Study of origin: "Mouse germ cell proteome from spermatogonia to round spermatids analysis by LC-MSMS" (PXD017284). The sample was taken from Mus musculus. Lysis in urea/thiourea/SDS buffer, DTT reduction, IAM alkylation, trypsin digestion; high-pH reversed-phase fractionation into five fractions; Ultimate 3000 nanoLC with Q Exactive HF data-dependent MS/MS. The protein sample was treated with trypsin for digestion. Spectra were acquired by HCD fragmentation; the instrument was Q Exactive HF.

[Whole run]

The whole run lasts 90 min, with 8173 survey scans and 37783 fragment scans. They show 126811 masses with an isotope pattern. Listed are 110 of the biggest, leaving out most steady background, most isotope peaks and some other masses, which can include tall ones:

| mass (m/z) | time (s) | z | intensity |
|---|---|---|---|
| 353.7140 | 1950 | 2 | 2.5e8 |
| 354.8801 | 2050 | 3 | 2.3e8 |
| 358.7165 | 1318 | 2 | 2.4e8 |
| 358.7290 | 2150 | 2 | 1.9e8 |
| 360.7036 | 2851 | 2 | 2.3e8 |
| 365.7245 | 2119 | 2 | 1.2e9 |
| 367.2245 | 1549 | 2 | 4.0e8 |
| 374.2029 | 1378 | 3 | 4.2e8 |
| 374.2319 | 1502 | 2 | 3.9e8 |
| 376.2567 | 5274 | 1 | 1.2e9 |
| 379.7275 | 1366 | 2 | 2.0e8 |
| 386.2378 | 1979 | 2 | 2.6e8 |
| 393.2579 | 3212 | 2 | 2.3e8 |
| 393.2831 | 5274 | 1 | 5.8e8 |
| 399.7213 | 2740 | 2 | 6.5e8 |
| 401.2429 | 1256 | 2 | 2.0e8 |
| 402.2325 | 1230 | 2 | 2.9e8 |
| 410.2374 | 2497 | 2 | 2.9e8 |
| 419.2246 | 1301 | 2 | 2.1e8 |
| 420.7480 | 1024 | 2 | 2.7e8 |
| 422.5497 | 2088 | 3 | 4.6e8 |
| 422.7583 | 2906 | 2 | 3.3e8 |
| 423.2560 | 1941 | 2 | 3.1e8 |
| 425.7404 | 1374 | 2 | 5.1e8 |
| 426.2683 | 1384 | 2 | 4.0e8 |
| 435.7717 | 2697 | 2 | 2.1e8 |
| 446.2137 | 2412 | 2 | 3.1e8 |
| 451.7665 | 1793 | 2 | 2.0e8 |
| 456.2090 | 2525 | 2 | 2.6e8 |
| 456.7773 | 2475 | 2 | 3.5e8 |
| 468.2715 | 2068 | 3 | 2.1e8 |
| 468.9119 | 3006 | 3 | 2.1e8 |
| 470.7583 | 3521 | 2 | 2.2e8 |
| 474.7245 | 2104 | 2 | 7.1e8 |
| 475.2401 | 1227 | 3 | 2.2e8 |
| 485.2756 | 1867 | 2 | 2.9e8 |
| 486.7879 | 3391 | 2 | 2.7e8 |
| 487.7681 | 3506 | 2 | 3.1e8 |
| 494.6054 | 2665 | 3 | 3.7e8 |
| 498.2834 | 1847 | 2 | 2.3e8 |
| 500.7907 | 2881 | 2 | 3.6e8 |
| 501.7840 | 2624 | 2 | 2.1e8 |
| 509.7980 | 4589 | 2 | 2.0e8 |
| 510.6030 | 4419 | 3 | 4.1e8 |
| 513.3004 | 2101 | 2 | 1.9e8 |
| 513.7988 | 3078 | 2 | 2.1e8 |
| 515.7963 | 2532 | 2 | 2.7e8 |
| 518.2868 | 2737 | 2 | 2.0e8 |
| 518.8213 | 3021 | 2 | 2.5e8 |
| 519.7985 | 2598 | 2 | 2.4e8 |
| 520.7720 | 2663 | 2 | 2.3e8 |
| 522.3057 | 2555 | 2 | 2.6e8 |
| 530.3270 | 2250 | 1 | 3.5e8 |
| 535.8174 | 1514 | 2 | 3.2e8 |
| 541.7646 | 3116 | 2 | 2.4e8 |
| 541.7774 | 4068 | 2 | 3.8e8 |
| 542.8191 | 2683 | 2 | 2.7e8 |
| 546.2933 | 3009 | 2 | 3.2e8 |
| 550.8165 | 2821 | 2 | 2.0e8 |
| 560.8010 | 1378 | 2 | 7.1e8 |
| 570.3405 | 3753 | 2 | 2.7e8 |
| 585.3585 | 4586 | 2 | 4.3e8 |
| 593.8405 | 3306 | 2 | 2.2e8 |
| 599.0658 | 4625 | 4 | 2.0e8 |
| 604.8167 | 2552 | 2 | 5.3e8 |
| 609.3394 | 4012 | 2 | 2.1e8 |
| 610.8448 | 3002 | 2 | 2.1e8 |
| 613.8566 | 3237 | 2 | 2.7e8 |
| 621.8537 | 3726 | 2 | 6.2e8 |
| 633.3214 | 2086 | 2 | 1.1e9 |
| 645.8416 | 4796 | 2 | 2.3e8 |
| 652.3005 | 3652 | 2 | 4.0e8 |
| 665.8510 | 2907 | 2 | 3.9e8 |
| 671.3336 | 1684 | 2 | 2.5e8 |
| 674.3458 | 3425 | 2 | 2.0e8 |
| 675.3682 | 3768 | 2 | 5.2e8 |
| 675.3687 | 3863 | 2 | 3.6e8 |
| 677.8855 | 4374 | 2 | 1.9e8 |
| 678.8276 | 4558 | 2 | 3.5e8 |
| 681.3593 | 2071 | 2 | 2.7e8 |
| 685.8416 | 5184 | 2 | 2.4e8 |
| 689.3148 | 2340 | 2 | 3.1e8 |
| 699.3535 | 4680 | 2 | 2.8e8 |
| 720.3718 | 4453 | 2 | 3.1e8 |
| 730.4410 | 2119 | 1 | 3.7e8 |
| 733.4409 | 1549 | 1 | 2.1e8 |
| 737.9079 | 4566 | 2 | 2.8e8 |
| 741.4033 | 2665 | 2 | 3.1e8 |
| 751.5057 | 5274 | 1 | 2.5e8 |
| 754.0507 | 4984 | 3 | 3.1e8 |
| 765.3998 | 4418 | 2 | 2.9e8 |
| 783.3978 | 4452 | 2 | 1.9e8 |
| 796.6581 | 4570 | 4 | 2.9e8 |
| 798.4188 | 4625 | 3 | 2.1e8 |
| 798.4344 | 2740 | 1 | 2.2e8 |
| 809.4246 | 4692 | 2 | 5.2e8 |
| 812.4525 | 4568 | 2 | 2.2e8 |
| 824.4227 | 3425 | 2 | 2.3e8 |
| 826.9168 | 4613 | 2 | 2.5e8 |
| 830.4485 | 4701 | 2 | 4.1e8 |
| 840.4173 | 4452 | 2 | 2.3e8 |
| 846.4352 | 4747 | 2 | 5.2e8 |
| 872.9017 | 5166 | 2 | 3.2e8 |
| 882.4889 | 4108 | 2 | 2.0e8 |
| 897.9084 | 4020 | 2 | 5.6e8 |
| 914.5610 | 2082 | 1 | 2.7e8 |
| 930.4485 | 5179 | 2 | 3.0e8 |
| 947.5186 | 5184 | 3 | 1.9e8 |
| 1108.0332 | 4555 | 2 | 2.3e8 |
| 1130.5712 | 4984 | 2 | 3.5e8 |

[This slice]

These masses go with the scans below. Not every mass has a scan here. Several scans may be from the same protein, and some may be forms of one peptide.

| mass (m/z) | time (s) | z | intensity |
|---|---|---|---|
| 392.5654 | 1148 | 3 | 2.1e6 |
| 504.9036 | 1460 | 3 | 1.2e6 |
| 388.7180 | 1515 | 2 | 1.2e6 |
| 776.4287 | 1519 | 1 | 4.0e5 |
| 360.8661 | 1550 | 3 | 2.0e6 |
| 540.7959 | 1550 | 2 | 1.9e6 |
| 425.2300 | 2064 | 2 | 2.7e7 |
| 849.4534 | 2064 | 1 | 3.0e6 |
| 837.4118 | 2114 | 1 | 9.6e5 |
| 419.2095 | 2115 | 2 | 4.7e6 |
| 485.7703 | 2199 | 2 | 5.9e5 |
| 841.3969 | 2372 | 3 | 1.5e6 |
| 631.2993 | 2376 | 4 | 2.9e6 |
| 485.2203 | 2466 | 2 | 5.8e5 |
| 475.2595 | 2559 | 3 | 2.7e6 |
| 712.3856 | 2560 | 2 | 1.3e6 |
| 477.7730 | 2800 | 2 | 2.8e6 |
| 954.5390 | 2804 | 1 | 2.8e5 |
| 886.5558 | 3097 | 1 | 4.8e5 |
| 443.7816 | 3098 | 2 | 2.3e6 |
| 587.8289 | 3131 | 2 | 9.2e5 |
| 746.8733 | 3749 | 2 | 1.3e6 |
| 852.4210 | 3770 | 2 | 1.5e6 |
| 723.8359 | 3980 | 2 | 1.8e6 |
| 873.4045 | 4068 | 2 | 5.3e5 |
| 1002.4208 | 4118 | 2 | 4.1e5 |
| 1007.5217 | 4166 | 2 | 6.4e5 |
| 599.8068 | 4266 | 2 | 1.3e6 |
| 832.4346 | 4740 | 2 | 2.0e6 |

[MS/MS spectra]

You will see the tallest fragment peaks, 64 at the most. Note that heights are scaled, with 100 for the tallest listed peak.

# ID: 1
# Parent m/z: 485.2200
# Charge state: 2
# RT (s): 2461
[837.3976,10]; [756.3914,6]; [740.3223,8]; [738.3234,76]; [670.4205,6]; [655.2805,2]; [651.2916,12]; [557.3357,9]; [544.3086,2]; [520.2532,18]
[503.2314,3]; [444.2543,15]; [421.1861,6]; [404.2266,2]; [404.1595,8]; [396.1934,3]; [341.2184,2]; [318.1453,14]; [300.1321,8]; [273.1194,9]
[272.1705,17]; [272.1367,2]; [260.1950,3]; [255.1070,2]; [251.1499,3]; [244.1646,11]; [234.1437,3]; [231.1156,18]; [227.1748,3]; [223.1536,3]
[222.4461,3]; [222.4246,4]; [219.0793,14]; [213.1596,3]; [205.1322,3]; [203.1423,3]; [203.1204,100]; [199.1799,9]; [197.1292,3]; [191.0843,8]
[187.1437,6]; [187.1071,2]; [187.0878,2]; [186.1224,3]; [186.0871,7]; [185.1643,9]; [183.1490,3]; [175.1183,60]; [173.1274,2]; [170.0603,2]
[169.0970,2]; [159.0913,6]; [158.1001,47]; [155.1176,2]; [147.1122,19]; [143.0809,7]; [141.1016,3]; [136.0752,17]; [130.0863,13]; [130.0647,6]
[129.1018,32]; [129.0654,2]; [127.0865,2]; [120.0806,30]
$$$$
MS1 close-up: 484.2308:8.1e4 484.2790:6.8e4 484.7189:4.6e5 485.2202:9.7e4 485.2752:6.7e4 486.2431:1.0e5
Plausible peptides:
  MVSMVMDR via the M+1 peak, high, 99%
Source protein: Cohesin subunit SA-3 (Stag3, O70576)
Matched peaks: int. VS-H2O at 169.0970; y1+ at 175.1183; int. VS at 187.1071; int. SM-CO at 191.0843; a2+ at 203.1204; int. SM at 219.0793; b2+ at 231.1156; y2-H2O+ at 272.1367; y2-NH3+ at 273.1194; b3-H2O+ at 300.1321; b3+ at 318.1453; y3-NH3+ at 404.1595; y3+ at 421.1861; y4-NH3+ at 503.2314; y4+ at 520.2532; y5+ at 651.2916; y6+ at 738.3234; y7+ at 837.3976

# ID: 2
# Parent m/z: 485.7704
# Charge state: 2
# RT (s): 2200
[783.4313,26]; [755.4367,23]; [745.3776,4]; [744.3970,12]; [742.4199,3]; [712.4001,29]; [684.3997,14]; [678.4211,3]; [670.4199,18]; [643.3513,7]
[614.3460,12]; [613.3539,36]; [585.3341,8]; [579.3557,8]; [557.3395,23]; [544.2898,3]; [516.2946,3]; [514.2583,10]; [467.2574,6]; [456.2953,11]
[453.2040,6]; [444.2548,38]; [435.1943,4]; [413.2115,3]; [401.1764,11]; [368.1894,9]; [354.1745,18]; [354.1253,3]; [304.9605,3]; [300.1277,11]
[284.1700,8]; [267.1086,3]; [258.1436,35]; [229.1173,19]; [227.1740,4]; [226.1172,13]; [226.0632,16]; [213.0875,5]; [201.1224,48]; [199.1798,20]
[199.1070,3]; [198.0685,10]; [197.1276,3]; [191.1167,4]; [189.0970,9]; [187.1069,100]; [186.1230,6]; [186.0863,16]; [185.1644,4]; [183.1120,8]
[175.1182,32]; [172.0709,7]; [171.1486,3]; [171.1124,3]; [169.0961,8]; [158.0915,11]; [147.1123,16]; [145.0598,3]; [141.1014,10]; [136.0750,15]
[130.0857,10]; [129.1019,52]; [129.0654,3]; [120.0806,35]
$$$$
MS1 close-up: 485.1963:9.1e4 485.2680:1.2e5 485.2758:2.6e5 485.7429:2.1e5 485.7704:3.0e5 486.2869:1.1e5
Plausible peptides:
  DLVVM[Oxidation]LHK, fairly high, 90%
Source protein: Cohesin subunit SA-3 (Stag3, O70576)
Matched peaks: y1-H2O+ at 129.1019; y1-NH3+ at 130.0857; y1+ at 147.1123; a2+ at 201.1224; b2+ at 229.1173; y2+ at 284.1700; y4+ at 544.2898; y5-CH4SO+ at 579.3557; y5+ at 643.3513; y6-CH4SO+ at 678.4211; y6+ at 742.4199

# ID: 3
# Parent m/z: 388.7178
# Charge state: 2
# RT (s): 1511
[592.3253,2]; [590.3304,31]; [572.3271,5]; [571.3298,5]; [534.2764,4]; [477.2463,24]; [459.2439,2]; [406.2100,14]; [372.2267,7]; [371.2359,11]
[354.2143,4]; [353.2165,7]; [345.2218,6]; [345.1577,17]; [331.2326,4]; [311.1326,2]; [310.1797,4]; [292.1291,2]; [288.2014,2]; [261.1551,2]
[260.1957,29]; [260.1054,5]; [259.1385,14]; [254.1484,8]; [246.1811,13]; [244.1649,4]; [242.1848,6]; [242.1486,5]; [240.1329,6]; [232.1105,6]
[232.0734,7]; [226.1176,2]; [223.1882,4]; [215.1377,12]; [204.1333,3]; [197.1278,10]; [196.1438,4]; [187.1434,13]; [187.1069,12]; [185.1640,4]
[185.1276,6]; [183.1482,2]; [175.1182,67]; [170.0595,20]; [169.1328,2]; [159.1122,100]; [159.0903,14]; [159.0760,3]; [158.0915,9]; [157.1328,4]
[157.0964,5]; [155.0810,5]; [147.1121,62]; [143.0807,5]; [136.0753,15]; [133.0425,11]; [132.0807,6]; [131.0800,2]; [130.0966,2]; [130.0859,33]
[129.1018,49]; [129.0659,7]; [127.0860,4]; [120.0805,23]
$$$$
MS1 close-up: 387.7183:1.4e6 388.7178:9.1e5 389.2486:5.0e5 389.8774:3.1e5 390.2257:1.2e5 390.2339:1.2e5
Plausible peptides:
  SVIAC[Carbamidomethyl]VK, high, 98%
Source protein: CST complex subunit CTC1 (Ctc1, Q5SUQ9)
Matched peaks: y1-H2O+ at 129.1018; y1-NH3+ at 130.0859; immonium C(cam) at 133.0425; y1+ at 147.1121; a2+ at 159.1122; b2+ at 187.1069; y2+ at 246.1811; int. IAC[Carbamidomethyl] at 345.1577; b4-H2O+ at 353.2165; y3+ at 406.2100; y4+ at 477.2463; y5+ at 590.3304

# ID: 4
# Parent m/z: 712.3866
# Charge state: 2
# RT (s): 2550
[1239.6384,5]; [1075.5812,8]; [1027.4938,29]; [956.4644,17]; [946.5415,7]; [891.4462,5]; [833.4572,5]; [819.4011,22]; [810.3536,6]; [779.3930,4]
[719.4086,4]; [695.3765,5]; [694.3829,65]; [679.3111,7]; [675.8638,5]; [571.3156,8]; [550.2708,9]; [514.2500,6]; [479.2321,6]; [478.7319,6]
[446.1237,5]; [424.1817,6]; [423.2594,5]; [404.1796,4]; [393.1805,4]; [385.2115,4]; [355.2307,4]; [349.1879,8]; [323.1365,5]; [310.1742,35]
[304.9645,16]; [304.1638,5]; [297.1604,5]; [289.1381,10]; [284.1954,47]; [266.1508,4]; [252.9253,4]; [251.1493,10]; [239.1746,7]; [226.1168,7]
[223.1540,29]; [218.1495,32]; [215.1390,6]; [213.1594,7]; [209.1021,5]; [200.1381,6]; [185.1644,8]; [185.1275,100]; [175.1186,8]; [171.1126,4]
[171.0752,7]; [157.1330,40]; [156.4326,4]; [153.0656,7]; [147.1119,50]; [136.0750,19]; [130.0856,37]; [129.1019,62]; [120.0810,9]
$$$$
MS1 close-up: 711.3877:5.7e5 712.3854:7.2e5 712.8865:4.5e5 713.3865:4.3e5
Plausible peptides:
  ALVIAHNNIEMAK, high, 99%
Source protein: E3 ubiquitin-protein ligase CBL (Cbl, P22682)
Matched peaks: y1-H2O+ at 129.1019; y1-NH3+ at 130.0856; y1+ at 147.1119; a2+ at 157.1330; b2+ at 185.1275; int. LV-CO at 185.1644; y2-H2O+ at 200.1381; int. AH at 209.1021; int. LV at 213.1594; y2+ at 218.1495; b3+ at 284.1954; y3+ at 349.1879; y8++ at 478.7319; int. HNNI at 479.2321; y9++ at 514.2500; b7+ at 719.4086; y7+ at 819.4011; b8+ at 833.4572; b9+ at 946.5415; y8+ at 956.4644; y9+ at 1027.4938; b10+ at 1075.5812; y11+ at 1239.6384

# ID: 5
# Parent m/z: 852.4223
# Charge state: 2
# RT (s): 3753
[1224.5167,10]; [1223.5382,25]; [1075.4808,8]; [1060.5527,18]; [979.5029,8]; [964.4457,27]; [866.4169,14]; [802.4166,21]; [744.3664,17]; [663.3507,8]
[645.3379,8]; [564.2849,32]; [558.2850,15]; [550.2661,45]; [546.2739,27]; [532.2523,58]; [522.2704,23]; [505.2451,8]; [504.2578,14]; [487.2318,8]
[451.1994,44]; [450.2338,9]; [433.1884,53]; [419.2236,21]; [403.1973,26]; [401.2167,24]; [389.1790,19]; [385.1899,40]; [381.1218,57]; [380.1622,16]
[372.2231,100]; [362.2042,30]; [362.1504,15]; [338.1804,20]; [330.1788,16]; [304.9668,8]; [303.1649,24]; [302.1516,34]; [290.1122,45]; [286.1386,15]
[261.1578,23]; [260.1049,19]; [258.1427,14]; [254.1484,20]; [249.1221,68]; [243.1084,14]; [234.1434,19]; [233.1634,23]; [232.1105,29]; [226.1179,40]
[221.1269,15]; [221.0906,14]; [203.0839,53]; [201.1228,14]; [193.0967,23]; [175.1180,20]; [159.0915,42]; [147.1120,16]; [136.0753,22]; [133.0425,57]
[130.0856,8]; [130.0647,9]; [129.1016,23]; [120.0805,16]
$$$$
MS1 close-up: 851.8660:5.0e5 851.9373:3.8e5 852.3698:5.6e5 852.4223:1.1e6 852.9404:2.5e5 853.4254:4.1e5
Plausible peptides:
  DPAEALQLPM[Oxidation]GYVQR, low, 60%
Source protein: Phenylalanine--tRNA ligase alpha subunit (Farsa, Q8C0C7), if the peptide is right
Matched peaks: immonium Y at 136.0753; y1+ at 175.1180; y7-CH4SO+ at 802.4166; y7+ at 866.4169; y8+ at 979.5029
Further peaks fit a co-eluting peptide: GYC[Carbamidomethyl]VMQGYWGEPQK (2+, m/z 851.86): y1+ at 147.1120; b2+ at 221.0906; y3+ at 372.2231; b3+ at 381.1218; y5+ at 558.2850; y6+ at 744.3664; y8+ at 964.4457

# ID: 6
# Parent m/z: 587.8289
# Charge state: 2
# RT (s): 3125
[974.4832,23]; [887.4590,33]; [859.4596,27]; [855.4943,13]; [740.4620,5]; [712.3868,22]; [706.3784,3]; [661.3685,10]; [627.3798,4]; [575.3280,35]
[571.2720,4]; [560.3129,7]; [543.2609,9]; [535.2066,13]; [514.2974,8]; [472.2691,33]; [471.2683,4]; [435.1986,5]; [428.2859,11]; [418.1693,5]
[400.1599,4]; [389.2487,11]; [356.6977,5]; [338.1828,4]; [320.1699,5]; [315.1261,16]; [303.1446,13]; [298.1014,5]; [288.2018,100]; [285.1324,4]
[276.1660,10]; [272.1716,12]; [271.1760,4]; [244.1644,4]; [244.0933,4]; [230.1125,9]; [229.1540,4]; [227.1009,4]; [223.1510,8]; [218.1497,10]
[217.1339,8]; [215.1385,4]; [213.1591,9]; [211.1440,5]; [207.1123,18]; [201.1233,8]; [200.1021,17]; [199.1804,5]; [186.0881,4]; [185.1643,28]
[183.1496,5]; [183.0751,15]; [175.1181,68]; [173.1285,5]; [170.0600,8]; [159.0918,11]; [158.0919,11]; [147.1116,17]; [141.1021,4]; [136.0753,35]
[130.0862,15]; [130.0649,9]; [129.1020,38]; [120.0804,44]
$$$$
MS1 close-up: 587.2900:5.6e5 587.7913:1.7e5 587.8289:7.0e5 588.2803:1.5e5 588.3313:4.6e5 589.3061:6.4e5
Plausible peptides:
  YRDILPEIR, high, 99%
Source protein: Cohesin subunit SA-3 (Stag3, O70576)
Matched peaks: immonium Y at 136.0753; y1-NH3+ at 158.0919; y1+ at 175.1181; y2-NH3+ at 271.1760; y2+ at 288.2018; b2-NH3+ at 303.1446; b2+ at 320.1699; b3-NH3+ at 418.1693; b3+ at 435.1986; y4+ at 514.2974; y5+ at 627.3798; b5+ at 661.3685; y6+ at 740.4620; y7+ at 855.4943; a7+ at 859.4596; b7+ at 887.4590

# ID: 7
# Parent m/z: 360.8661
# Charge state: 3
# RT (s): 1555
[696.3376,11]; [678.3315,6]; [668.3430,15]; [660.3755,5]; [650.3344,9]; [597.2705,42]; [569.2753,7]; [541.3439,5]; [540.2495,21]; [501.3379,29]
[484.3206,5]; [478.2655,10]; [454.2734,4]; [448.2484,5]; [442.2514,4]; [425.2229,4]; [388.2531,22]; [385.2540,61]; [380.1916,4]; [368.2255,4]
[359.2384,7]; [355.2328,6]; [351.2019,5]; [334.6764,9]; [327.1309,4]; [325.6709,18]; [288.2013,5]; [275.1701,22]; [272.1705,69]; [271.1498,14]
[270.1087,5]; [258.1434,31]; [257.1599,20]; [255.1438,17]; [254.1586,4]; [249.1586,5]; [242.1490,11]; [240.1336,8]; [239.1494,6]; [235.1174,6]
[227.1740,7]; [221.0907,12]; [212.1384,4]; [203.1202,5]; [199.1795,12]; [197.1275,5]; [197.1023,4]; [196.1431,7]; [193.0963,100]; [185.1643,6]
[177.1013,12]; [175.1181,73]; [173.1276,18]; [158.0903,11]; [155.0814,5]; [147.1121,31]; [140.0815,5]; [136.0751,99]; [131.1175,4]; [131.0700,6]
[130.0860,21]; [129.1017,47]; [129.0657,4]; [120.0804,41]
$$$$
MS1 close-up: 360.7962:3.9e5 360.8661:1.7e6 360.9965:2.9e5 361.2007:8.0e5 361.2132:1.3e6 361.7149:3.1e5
Plausible peptides:
  GGRPGDGVLPR, high, 99%
Source protein: CST complex subunit CTC1 (Ctc1, Q5SUQ9)
Matched peaks: y1-NH3+ at 158.0903; y1+ at 175.1181; y2-H2O+ at 254.1586; y2-NH3+ at 255.1438; int. PGD at 270.1087; b3+ at 271.1498; y2+ at 272.1705; int. PGDG at 327.1309; y3-NH3+ at 368.2255; y3+ at 385.2540; b5+ at 425.2229; y4+ at 484.3206; b6+ at 540.2495; y5+ at 541.3439; a7+ at 569.2753; b7+ at 597.2705; a8+ at 668.3430; b8-H2O+ at 678.3315; b8+ at 696.3376

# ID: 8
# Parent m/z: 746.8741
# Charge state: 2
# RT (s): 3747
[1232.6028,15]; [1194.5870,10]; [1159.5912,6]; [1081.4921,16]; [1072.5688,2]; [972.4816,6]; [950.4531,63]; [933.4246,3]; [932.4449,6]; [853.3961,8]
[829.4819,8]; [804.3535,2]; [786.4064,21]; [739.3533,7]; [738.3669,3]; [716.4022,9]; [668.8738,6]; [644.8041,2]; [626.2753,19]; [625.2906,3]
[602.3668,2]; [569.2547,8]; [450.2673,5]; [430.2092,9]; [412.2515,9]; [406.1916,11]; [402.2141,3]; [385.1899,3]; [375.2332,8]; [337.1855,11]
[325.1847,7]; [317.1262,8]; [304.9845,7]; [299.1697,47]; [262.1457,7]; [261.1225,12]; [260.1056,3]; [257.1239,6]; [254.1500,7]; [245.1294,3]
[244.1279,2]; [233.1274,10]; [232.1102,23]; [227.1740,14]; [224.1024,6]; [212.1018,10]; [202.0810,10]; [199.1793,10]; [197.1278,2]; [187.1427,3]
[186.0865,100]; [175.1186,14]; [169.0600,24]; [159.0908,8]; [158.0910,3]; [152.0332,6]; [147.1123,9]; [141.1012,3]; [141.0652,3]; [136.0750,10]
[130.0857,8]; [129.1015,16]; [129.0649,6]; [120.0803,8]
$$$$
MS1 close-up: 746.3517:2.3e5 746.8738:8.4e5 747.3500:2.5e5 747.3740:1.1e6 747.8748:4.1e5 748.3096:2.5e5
Plausible peptides:
  GQILMPNIGYGSN[Deamidated]K, fairly high, 95%
Source protein: Large ribosomal subunit protein eL32 (Rpl32, P62911)
Matched peaks: y1-H2O+ at 129.1015; y1-NH3+ at 130.0857; immonium Y at 136.0750; y1+ at 147.1123; a2+ at 158.0910; b2-NH3+ at 169.0600; b2+ at 186.0865; int. IL-CO at 199.1793; int. PN at 212.1018; int. IL at 227.1740; y2-H2O+ at 244.1279; int. LM at 245.1294; b3+ at 299.1697; int. PNI at 325.1847; y4+ at 406.1916; b4+ at 412.2515; y5+ at 569.2547; y6+ at 626.2753; parent-NH3++ at 738.3669; y7+ at 739.3533; y8+ at 853.3961; y9-H2O+ at 932.4449; y9-NH3+ at 933.4246; y9+ at 950.4531; y10+ at 1081.4921; y11+ at 1194.5870

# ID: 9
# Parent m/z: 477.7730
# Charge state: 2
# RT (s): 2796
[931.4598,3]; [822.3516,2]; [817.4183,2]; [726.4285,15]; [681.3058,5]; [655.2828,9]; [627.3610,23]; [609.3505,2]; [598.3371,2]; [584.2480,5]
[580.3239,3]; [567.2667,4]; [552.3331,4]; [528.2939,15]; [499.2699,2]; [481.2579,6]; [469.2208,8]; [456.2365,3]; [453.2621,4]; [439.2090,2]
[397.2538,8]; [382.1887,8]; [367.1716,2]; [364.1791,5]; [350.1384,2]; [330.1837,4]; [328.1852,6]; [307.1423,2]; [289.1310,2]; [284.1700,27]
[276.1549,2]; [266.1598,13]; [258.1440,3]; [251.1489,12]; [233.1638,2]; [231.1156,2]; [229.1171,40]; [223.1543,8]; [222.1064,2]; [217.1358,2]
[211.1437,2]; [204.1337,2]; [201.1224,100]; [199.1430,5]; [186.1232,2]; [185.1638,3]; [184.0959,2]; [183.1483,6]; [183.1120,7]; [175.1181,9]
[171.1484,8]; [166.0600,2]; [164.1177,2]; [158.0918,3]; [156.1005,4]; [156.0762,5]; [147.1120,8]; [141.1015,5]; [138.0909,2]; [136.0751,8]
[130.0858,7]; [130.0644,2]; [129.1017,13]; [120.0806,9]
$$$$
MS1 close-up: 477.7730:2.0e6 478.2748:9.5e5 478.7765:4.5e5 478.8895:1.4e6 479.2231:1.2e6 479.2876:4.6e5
Relative to scan 2, this peptide measures about 15.99 Da lighter. The peaks in common include scan 2's b2+, y1+ and y2+. Shifted by that mass: that scan's y4+ to 528.2939, y5+ to 627.3610, y6+ to 726.4285.
Plausible peptides:
  DLVVMLHK, high, 99%
Source protein: Cohesin subunit SA-3 (Stag3, O70576)
Matched peaks: y1-H2O+ at 129.1017; y1-NH3+ at 130.0858; y1+ at 147.1120; int. VV-CO at 171.1484; int. VV at 199.1430; a2+ at 201.1224; int. LH-CO at 223.1543; b2+ at 229.1171; int. VM at 231.1156; int. LH at 251.1489; y2-H2O+ at 266.1598; y2+ at 284.1700; b3+ at 328.1852; int. VVM at 330.1837; int. MLH at 382.1887; y3+ at 397.2538; int. VMLH at 481.2579; y4+ at 528.2939; y5+ at 627.3610; y6+ at 726.4285

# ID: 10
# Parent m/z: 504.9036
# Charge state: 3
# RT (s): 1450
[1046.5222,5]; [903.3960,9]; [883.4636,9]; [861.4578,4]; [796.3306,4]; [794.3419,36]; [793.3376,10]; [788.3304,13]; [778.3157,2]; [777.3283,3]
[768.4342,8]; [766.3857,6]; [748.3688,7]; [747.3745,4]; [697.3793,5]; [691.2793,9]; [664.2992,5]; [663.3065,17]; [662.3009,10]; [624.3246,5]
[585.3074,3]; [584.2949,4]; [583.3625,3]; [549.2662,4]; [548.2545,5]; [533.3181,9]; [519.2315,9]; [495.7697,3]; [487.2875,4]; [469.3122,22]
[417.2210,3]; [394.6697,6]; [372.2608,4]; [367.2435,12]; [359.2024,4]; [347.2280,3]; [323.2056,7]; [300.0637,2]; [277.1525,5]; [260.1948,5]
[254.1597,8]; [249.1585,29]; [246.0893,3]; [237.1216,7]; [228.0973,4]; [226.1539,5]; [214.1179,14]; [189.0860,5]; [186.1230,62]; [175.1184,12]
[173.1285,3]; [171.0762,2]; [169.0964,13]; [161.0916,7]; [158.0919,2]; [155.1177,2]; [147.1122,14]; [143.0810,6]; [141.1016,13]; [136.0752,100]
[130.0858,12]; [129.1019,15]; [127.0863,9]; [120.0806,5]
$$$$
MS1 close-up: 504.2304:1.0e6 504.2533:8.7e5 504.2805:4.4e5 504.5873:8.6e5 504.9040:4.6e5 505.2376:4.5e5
Plausible peptides:
  RPLPC[Carbamidomethyl]TPGDC[Carbamidomethyl]PSR, fairly high, 90%
Source protein: E3 ubiquitin-protein ligase CBL (Cbl, P22682)
Matched peaks: y1-NH3+ at 158.0919; y1+ at 175.1184; b2+ at 254.1597; y3+ at 359.2024; b3+ at 367.2435; y7++ at 394.6697; y4+ at 519.2315; b5+ at 624.3246; y6+ at 691.2793; y7+ at 788.3304

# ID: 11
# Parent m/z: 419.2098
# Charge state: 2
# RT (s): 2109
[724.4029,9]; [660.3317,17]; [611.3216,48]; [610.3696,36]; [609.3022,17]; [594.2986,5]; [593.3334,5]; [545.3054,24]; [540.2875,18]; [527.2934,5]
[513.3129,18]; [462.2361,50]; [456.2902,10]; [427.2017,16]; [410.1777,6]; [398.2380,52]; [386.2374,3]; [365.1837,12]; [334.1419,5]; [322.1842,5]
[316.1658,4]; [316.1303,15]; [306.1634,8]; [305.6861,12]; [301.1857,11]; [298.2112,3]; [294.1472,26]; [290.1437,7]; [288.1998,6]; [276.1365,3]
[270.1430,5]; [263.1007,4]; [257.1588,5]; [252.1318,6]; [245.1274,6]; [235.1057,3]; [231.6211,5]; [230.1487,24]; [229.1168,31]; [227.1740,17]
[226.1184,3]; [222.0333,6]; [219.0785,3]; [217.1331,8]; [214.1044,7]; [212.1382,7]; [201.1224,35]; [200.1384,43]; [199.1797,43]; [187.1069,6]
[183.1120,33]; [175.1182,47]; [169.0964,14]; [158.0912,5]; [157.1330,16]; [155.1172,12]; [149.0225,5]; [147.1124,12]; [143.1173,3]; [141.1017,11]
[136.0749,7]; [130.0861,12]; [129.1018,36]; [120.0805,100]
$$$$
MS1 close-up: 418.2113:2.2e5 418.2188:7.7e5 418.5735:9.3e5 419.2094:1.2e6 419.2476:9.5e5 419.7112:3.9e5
Plausible peptides:
  LDFPAM[Oxidation]K, high, 99%
Source protein: Lactoylglutathione lyase (Glo1, Q9CPU0)
Matched peaks: immonium F at 120.0805; y1-H2O+ at 129.1018; y1-NH3+ at 130.0861; y1+ at 147.1124; a2+ at 201.1224; b2+ at 229.1168; y2-CH4SO+ at 230.1487; y4++ at 231.6211; y2-H2O+ at 276.1365; y2+ at 294.1472; y3-CH4SO+ at 301.1857; int. PAM[Oxidation] at 316.1303; int. FPA at 316.1658; y3+ at 365.1837; y4-CH4SO+ at 398.2380; y4+ at 462.2361; y5-CH4SO+ at 545.3054; y5+ at 609.3022; y6-CH4SO+ at 660.3317

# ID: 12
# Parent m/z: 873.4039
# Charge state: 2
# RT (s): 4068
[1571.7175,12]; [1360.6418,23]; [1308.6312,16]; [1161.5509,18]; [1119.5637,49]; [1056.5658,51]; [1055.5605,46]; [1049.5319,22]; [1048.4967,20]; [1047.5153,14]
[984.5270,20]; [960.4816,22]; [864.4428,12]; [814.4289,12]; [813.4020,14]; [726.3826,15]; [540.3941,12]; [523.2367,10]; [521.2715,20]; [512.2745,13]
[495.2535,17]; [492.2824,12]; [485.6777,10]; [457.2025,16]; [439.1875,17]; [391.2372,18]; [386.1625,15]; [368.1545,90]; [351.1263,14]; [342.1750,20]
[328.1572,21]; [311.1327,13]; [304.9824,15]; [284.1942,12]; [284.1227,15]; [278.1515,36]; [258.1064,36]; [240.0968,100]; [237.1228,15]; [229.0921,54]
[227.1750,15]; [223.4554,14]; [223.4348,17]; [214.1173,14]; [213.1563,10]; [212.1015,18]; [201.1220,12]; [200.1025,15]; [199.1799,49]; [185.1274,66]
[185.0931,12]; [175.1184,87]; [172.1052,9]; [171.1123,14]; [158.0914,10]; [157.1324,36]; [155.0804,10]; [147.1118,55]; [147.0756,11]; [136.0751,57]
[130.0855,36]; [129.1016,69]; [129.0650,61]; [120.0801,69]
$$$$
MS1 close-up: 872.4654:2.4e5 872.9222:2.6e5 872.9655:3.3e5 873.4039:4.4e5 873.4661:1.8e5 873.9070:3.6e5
Plausible peptides:
  EQQAQNSFSSFTLMK, high, 99%
Source protein: N-acetyl-D-glucosamine kinase (Nagk, Q9QZ08)
Matched peaks: immonium F at 120.0801; y1-H2O+ at 129.1016; y1-NH3+ at 130.0855; y1+ at 147.1118; b2-H2O+ at 240.0968; b2+ at 258.1064; y2+ at 278.1515; int. QQA at 328.1572; b3-H2O+ at 368.1545; b3+ at 386.1625; y3+ at 391.2372; b4-H2O+ at 439.1875; b4+ at 457.2025; y4+ at 492.2824; y6+ at 726.3826; y7+ at 813.4020; y8+ at 960.4816; y9+ at 1047.5153; y10+ at 1161.5509; y12+ at 1360.6418

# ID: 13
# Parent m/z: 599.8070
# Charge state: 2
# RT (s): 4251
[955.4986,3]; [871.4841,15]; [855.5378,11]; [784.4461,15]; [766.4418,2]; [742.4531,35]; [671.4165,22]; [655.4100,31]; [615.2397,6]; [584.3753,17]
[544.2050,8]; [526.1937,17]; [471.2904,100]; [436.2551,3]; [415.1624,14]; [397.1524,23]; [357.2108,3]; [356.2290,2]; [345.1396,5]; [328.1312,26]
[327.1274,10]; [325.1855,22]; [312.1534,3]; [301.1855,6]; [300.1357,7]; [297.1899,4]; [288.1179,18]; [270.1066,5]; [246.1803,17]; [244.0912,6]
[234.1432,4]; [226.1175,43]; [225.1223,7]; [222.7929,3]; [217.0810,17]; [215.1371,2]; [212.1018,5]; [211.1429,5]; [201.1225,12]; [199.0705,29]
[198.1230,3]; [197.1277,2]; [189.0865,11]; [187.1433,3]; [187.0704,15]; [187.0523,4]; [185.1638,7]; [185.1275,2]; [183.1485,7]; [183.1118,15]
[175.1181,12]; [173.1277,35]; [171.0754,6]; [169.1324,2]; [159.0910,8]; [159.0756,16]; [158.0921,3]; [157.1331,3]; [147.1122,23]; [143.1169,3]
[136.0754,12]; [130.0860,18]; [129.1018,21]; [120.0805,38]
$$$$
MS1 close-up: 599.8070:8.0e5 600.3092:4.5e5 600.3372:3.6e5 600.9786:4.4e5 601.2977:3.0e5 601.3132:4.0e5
Plausible peptides:
  C[Pyro-carbamidomethyl]ALSEALPQVK, medium, 70%
Source protein: Outer kinetochore KNL1 complex subunit ZWINT (Zwint, Q9CQU5), if the peptide is right
Matched peaks: y1-H2O+ at 129.1018; y1-NH3+ at 130.0860; y1+ at 147.1122; int. AL-CO at 157.1331; int. LS-CO at 173.1277; int. LS-H2O at 183.1118; int. LP-CO at 183.1485; int. AL at 185.1275; a2+ at 187.0523; int. SE-CO at 189.0865; int. PQ-CO at 198.1230; int. SE-H2O at 199.0705; int. LS at 201.1225; int. LP at 211.1429; int. SE at 217.0810; int. PQ at 226.1175; y2+ at 246.1803; int. SEA-H2O at 270.1066; int. SEA at 288.1179; a3+ at 300.1357; int. PQV at 325.1855; b3+ at 328.1312; y3-H2O+ at 356.2290; y3-NH3+ at 357.2108; b4-H2O+ at 397.1524; b4+ at 415.1624; y4+ at 471.2904; b5-H2O+ at 526.1937; b5+ at 544.2050; y5+ at 584.3753; b6+ at 615.2397; y6+ at 655.4100; y7-H2O+ at 766.4418; y7+ at 784.4461; y8+ at 871.4841

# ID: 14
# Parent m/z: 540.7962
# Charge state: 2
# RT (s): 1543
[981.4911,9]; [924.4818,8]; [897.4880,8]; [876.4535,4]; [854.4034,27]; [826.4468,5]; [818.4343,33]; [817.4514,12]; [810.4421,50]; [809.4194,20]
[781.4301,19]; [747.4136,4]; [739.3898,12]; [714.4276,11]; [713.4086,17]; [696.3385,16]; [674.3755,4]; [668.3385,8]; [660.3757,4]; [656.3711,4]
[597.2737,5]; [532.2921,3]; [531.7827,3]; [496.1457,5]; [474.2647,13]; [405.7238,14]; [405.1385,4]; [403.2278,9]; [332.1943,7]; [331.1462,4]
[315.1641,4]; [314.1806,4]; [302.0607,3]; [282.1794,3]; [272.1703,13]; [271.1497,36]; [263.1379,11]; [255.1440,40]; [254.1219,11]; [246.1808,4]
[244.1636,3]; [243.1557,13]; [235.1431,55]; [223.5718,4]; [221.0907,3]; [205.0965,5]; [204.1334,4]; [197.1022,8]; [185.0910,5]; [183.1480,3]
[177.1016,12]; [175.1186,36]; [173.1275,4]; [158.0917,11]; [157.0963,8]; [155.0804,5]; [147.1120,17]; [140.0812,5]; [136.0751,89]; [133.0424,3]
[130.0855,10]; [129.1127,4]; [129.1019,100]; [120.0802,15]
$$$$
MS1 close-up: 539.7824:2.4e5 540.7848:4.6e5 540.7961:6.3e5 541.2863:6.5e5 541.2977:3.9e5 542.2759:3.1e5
The same neutral mass as scan 7, at another charge and at about the same time. Recurring here: scan 7's b3+, b7+, b8+, y1+ and y2+.
Plausible peptides:
  GGRPGDGVLPR, high, 99%
Source protein: CST complex subunit CTC1 (Ctc1, Q5SUQ9)
Matched peaks: immonium R at 129.1127; y1-NH3+ at 158.0917; y1+ at 175.1186; a3+ at 243.1557; b3-NH3+ at 254.1219; y2-NH3+ at 255.1440; b3+ at 271.1497; y2+ at 272.1703; y8++ at 405.7238; parent-H2O++ at 531.7827; b7+ at 597.2737; y6+ at 656.3711; b8+ at 696.3385; a9+ at 781.4301; b9+ at 809.4194; y8+ at 810.4421

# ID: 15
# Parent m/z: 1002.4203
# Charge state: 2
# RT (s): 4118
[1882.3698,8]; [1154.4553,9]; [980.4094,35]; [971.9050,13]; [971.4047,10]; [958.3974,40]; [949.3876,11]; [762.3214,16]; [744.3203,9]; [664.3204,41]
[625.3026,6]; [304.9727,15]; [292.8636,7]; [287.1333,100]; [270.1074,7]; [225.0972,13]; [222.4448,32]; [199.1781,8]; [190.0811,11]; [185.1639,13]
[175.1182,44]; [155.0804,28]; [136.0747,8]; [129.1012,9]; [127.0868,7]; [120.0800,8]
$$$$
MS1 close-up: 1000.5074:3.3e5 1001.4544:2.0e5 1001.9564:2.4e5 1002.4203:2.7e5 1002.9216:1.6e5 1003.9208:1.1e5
Plausible peptides: no reliable match

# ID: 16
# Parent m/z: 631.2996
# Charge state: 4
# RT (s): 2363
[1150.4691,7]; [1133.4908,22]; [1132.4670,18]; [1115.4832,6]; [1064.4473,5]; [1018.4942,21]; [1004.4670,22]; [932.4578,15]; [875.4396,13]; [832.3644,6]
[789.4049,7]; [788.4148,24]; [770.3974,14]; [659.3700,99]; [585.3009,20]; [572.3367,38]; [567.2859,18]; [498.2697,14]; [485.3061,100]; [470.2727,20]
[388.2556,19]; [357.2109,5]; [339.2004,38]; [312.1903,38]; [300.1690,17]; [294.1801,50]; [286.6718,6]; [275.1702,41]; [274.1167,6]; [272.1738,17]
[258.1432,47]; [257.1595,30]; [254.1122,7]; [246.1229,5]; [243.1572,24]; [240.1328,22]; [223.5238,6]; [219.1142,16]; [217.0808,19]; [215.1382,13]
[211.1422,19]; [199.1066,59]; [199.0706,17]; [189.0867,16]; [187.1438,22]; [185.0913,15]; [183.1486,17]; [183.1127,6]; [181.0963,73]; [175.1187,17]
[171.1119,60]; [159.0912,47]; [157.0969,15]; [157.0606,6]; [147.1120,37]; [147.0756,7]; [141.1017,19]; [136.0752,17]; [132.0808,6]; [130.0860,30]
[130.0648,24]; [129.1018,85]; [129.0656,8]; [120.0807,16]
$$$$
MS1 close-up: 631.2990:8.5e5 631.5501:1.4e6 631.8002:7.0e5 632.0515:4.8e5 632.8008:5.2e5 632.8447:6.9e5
Plausible peptides:
  PTLWSPSTQHHGSSSGSESSPLQK, high, 99%
Source protein: Cohesin subunit SA-3 (Stag3, O70576)
Matched peaks: y1-H2O+ at 129.1018; y1-NH3+ at 130.0860; y1+ at 147.1120; int. SP-CO at 157.0969; immonium W at 159.0912; a2+ at 171.1119; b2-H2O+ at 181.0963; int. PL-CO at 183.1486; int. SP at 185.0913; int. TL-CO at 187.1438; int. ST at 189.0867; int. SE-H2O at 199.0706; b2+ at 199.1066; int. PL at 211.1422; int. TL at 215.1382; int. SE at 217.0808; y4++ at 243.1572; int. WS-CO at 246.1229; y2-H2O+ at 257.1595; y2-NH3+ at 258.1432; int. LW-CO at 272.1738; int. WS at 274.1167; y2+ at 275.1702; y5++ at 286.6718; b3-H2O+ at 294.1801; int. LW at 300.1690; b3+ at 312.1903; int. PLQ at 339.2004; y3+ at 388.2556; a4+ at 470.2727; y4+ at 485.3061; b4+ at 498.2697; b5-H2O+ at 567.2859; y5+ at 572.3367; b5+ at 585.3009; y6+ at 659.3700; y7-H2O+ at 770.3974; y7+ at 788.4148; y8+ at 875.4396; y9+ at 932.4578

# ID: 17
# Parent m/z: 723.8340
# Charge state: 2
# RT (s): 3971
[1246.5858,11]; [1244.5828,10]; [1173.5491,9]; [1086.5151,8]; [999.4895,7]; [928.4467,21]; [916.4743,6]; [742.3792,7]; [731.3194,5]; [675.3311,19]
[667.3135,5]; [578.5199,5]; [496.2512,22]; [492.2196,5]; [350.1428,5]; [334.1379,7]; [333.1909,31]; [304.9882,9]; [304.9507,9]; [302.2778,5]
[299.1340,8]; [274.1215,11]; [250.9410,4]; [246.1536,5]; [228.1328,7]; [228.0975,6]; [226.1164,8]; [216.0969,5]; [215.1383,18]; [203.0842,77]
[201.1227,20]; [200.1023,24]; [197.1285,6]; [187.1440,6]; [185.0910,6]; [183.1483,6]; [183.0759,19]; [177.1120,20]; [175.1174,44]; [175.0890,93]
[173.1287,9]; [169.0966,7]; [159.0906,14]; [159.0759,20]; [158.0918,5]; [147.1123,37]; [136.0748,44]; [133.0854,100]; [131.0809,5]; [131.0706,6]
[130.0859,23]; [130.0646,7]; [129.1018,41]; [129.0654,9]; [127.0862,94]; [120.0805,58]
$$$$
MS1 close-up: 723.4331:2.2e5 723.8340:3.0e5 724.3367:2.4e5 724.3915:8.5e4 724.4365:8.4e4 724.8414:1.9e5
Plausible peptides:
  AMASSAGEFVYWK, high, 99%
Source protein: Cohesin subunit SA-3 (Stag3, O70576)
Matched peaks: immonium F at 120.0805; int. AG at 129.0654; y1-H2O+ at 129.1018; y1-NH3+ at 130.0859; int. AS-CO at 131.0809; immonium Y at 136.0748; y1+ at 147.1123; int. AS at 159.0759; immonium W at 159.0906; a2+ at 175.0890; b2+ at 203.0842; int. SAG at 216.0969; b3+ at 274.1215; y2+ at 333.1909; int. GEF at 334.1379; y3+ at 496.2512; y5+ at 742.3792; y7+ at 928.4467; y8+ at 999.4895; y9+ at 1086.5151; y10+ at 1173.5491; y11+ at 1244.5828

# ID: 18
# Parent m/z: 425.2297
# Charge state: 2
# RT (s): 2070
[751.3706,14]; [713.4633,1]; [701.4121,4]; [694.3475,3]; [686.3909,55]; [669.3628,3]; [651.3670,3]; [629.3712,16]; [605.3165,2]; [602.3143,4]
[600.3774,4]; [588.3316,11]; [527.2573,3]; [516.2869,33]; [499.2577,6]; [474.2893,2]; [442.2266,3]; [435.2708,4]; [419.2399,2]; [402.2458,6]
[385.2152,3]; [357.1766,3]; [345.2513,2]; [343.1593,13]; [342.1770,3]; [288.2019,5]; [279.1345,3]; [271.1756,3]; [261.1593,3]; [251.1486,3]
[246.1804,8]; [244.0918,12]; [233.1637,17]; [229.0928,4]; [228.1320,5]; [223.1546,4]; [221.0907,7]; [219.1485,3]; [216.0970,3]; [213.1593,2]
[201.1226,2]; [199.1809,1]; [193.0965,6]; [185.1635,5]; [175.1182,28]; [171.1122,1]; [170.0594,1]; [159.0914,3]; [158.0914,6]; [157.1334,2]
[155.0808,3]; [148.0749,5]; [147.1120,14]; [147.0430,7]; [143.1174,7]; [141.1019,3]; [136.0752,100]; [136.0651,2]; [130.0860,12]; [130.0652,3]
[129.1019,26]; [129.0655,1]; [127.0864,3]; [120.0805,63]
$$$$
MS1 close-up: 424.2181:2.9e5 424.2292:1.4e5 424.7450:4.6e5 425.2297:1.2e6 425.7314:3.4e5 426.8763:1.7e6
Plausible peptides:
  YGINNIR, high, 99%
Source protein: Phenylalanine--tRNA ligase alpha subunit (Farsa, Q8C0C7)
Matched peaks: immonium Y at 136.0752; int. GI-CO at 143.1174; y1-NH3+ at 158.0914; int. GI at 171.1122; y1+ at 175.1182; a2+ at 193.0965; b2+ at 221.0907; int. IN at 228.1320; int. NN at 229.0928; y2-NH3+ at 271.1756; y2+ at 288.2019; int. INN at 342.1770; y3-NH3+ at 385.2152; y3+ at 402.2458; y4-NH3+ at 499.2577; y4+ at 516.2869; y5+ at 629.3712; y6-NH3+ at 669.3628; y6+ at 686.3909
Further peaks fit a co-eluting peptide: FINEVVK (2+, m/z 424.75): y1+ at 147.1120; y2+ at 246.1804; b2+ at 261.1593; y3+ at 345.2513; y4+ at 474.2893; y5+ at 588.3316; y6+ at 701.4121

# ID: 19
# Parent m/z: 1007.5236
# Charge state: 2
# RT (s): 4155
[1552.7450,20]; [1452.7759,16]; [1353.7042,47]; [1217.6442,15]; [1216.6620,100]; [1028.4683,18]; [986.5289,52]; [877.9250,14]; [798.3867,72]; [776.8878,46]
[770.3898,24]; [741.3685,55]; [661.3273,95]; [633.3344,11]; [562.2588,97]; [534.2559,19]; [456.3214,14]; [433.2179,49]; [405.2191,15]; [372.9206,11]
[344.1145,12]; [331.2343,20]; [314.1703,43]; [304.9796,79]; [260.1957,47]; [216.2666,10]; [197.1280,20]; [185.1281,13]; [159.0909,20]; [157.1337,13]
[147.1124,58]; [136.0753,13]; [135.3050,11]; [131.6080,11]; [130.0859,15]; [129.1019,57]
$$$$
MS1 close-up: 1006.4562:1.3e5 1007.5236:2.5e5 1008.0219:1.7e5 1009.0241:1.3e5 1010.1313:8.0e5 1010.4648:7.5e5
Plausible peptides:
  [Gln->pyro-Glu]-QALHEVHPISSGLEAMALK, high, 99%
Source protein: E3 ubiquitin-protein ligase CBL (Cbl, P22682)
Matched peaks: y1-H2O+ at 129.1019; y1-NH3+ at 130.0859; y1+ at 147.1124; int. AL-CO at 157.1337; int. AL at 185.1281; y2+ at 260.1957; int. LEA at 314.1703; y3+ at 331.2343; b4+ at 433.2179; b5+ at 562.2588; a6+ at 633.3344; b6+ at 661.3273; b14++ at 741.3685; a7+ at 770.3898; b15++ at 776.8878; b7+ at 798.3867; b17++ at 877.9250; y12+ at 1216.6620; y13+ at 1353.7042; y14+ at 1452.7759

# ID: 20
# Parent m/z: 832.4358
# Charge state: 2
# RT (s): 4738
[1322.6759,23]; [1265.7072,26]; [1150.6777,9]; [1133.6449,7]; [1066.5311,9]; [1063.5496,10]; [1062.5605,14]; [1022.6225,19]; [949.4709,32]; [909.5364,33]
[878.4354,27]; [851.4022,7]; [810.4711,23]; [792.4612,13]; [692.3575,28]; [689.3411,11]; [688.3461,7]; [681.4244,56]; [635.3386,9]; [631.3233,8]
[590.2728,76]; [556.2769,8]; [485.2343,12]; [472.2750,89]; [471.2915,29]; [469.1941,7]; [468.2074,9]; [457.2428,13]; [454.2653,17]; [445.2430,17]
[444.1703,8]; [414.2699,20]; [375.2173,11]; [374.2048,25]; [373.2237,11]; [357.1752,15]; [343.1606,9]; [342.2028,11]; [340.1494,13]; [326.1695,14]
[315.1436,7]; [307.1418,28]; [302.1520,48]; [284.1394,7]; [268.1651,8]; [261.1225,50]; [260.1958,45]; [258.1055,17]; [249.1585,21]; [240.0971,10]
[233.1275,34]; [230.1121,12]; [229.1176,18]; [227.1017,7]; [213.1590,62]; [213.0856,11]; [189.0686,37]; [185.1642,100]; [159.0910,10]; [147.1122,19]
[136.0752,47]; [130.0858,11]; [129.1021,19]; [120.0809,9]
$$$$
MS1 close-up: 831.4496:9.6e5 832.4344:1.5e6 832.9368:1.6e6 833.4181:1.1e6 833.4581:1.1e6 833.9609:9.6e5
Plausible peptides:
  IVEPYIAWGYPN[Deamidated]LK, high, 99%
Source protein: Large ribosomal subunit protein uL30 (Rpl7, P14148)
Matched peaks: y1-H2O+ at 129.1021; y1-NH3+ at 130.0858; immonium Y at 136.0752; y1+ at 147.1122; immonium W at 159.0910; a2+ at 185.1642; b2+ at 213.1590; y2+ at 260.1958; int. AWG at 315.1436; int. VEP at 326.1695; b3+ at 342.2028; int. PYI at 374.2048; y3+ at 375.2173; int. PYIA at 445.2430; y4-H2O+ at 454.2653; y4+ at 472.2750; int. PYIAW at 631.3233; y5+ at 635.3386; int. PYIAWG at 688.3461; y6+ at 692.3575; y7+ at 878.4354; y8+ at 949.4709; y9+ at 1062.5605; y11+ at 1322.6759

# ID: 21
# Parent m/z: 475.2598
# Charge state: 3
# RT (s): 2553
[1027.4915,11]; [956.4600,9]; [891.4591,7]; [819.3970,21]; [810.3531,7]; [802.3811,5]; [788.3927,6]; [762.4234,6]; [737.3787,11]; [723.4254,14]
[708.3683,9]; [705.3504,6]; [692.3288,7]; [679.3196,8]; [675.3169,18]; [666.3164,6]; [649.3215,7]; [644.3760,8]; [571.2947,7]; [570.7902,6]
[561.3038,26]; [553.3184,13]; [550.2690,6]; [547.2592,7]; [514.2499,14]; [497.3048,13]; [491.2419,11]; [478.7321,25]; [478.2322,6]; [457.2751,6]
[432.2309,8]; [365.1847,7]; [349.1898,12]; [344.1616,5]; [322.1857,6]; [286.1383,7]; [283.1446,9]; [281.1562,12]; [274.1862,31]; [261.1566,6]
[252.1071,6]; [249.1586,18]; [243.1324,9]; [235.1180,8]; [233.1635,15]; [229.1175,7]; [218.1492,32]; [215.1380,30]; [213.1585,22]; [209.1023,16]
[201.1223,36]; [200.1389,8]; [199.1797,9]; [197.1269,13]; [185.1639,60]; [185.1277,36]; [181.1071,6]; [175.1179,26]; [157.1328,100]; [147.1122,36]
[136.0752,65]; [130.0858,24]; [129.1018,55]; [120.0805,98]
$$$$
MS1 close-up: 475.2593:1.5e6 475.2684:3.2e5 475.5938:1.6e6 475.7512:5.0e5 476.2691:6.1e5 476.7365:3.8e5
Same neutral mass as scan 4, at another charge and at about the same time. Recurring here: scan 4's y1+, y2+, y3+, y7+, y8+, y8++, y9+ and y9++.
Plausible peptides:
  ALVIAHNNIEMAK, high, 99%
Source protein: E3 ubiquitin-protein ligase CBL (Cbl, P22682)
Matched peaks: y1-H2O+ at 129.1018; y1-NH3+ at 130.0858; y1+ at 147.1122; a2+ at 157.1328; b2+ at 185.1277; y2-H2O+ at 200.1389; y2-NH3+ at 201.1223; y2+ at 218.1492; int. IAH at 322.1857; y3+ at 349.1898; y4+ at 478.2322; y8++ at 478.7321; y9++ at 514.2499; y10++ at 570.7902; y10++ iso1 at 571.2947; y6+ at 705.3504; y7-NH3+ at 802.3811; y7+ at 819.3970; y8+ at 956.4600; y9+ at 1027.4915

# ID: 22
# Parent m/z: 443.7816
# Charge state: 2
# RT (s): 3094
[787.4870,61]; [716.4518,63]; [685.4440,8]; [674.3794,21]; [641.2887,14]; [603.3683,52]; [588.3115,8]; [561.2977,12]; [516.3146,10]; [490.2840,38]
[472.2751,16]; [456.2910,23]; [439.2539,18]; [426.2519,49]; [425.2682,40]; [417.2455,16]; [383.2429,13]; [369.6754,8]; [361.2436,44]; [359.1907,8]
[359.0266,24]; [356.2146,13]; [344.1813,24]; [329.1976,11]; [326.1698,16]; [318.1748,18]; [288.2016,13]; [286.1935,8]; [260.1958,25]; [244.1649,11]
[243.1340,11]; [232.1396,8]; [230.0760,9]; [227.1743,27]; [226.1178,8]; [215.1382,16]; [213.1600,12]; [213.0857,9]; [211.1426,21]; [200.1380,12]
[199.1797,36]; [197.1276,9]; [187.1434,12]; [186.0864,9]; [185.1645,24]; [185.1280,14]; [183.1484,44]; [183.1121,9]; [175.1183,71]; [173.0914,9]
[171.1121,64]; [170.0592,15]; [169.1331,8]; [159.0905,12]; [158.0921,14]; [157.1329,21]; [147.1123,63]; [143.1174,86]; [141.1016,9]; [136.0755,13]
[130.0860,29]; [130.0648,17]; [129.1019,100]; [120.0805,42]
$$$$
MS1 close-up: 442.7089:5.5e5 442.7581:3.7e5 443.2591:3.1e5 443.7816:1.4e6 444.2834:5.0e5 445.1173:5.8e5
Plausible peptides:
  VALIETLK, high, 99%
Source protein: Fanconi anemia group A protein homolog (Fanca, Q9JL70)
Matched peaks: y1-H2O+ at 129.1019; y1-NH3+ at 130.0860; a2+ at 143.1174; y1+ at 147.1123; b2+ at 171.1121; y2+ at 260.1958; int. IET-H2O at 326.1698; int. IET at 344.1813; int. LIE at 356.2146; y3+ at 361.2436; y4-H2O+ at 472.2751; y4+ at 490.2840; y5+ at 603.3683; y6+ at 716.4518; y7+ at 787.4870

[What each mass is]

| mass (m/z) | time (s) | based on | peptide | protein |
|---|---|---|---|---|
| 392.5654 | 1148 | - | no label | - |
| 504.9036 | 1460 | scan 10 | RPLPC[Carbamidomethyl]TPGDC[Carbamidomethyl]PSR | Cbl |
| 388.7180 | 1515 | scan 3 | SVIAC[Carbamidomethyl]VK | Ctc1 |
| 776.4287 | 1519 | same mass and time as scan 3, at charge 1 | SVIAC[Carbamidomethyl]VK | Ctc1 |
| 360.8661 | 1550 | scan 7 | GGRPGDGVLPR | Ctc1 |
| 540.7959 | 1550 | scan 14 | GGRPGDGVLPR | Ctc1 |
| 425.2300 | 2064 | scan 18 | YGINNIR | Farsa |
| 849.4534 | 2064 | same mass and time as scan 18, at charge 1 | YGINNIR | Farsa |
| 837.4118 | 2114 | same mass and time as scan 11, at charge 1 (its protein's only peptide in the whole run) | LDFPAM[Oxidation]K | Glo1 (rests on one peptide) |
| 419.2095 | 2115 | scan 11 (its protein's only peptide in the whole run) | LDFPAM[Oxidation]K | Glo1 (rests on one peptide) |
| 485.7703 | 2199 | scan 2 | DLVVM[Oxidation]LHK | Stag3 |
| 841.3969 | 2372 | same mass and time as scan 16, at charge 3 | PTLWSPSTQHHGSSSGSESSPLQK | Stag3 |
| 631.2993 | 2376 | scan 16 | PTLWSPSTQHHGSSSGSESSPLQK | Stag3 |
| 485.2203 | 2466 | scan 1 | MVSMVMDR via the M+1 peak | Stag3 |
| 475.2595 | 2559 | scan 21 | ALVIAHNNIEMAK | Cbl |
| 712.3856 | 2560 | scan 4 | ALVIAHNNIEMAK | Cbl |
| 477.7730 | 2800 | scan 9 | DLVVMLHK | Stag3 |
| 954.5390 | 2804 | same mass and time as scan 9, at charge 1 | DLVVMLHK | Stag3 |
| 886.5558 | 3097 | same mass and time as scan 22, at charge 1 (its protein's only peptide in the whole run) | VALIETLK | Fanca (rests on one peptide) |
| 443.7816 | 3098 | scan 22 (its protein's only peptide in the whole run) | VALIETLK | Fanca (rests on one peptide) |
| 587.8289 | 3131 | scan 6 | YRDILPEIR | Stag3 |
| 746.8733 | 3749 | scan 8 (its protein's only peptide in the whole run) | GQILMPNIGYGSN[Deamidated]K | Rpl32 (rests on one peptide) |
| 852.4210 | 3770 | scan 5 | DPAEALQLPM[Oxidation]GYVQR (uncertain) | Farsa, if the peptide is right |
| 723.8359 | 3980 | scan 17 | AMASSAGEFVYWK | Stag3 |
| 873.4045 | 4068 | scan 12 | EQQAQNSFSSFTLMK | Nagk |
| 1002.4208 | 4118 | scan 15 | no label | - |
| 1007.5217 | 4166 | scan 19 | [Gln->pyro-Glu]-QALHEVHPISSGLEAMALK | Cbl |
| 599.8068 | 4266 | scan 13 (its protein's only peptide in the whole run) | C[Pyro-carbamidomethyl]ALSEALPQVK (uncertain) | Zwint, if the peptide is right (rests on one peptide) |
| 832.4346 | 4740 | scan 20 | IVEPYIAWGYPN[Deamidated]LK | Rpl7 |

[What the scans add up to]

- Scans 1, 2, 6, 9, 16 and 17: 5 peptides of Cohesin subunit SA-3 (Stag3, O70576). These scans cover residues 2-25, 328-336, 406-413, 454-466 and 991-998 of its 1240 residues.
- Scans 3, 7 and 14: 2 peptides of CST complex subunit CTC1 (Ctc1, Q5SUQ9). These scans cover residues 41-47 and 98-108 of its 1212 residues.
- Scans 4, 10, 19 and 21: 3 peptides of E3 ubiquitin-protein ligase CBL (Cbl, P22682). These scans cover residues 205-223, 561-573 and 884-896 of its 913 residues.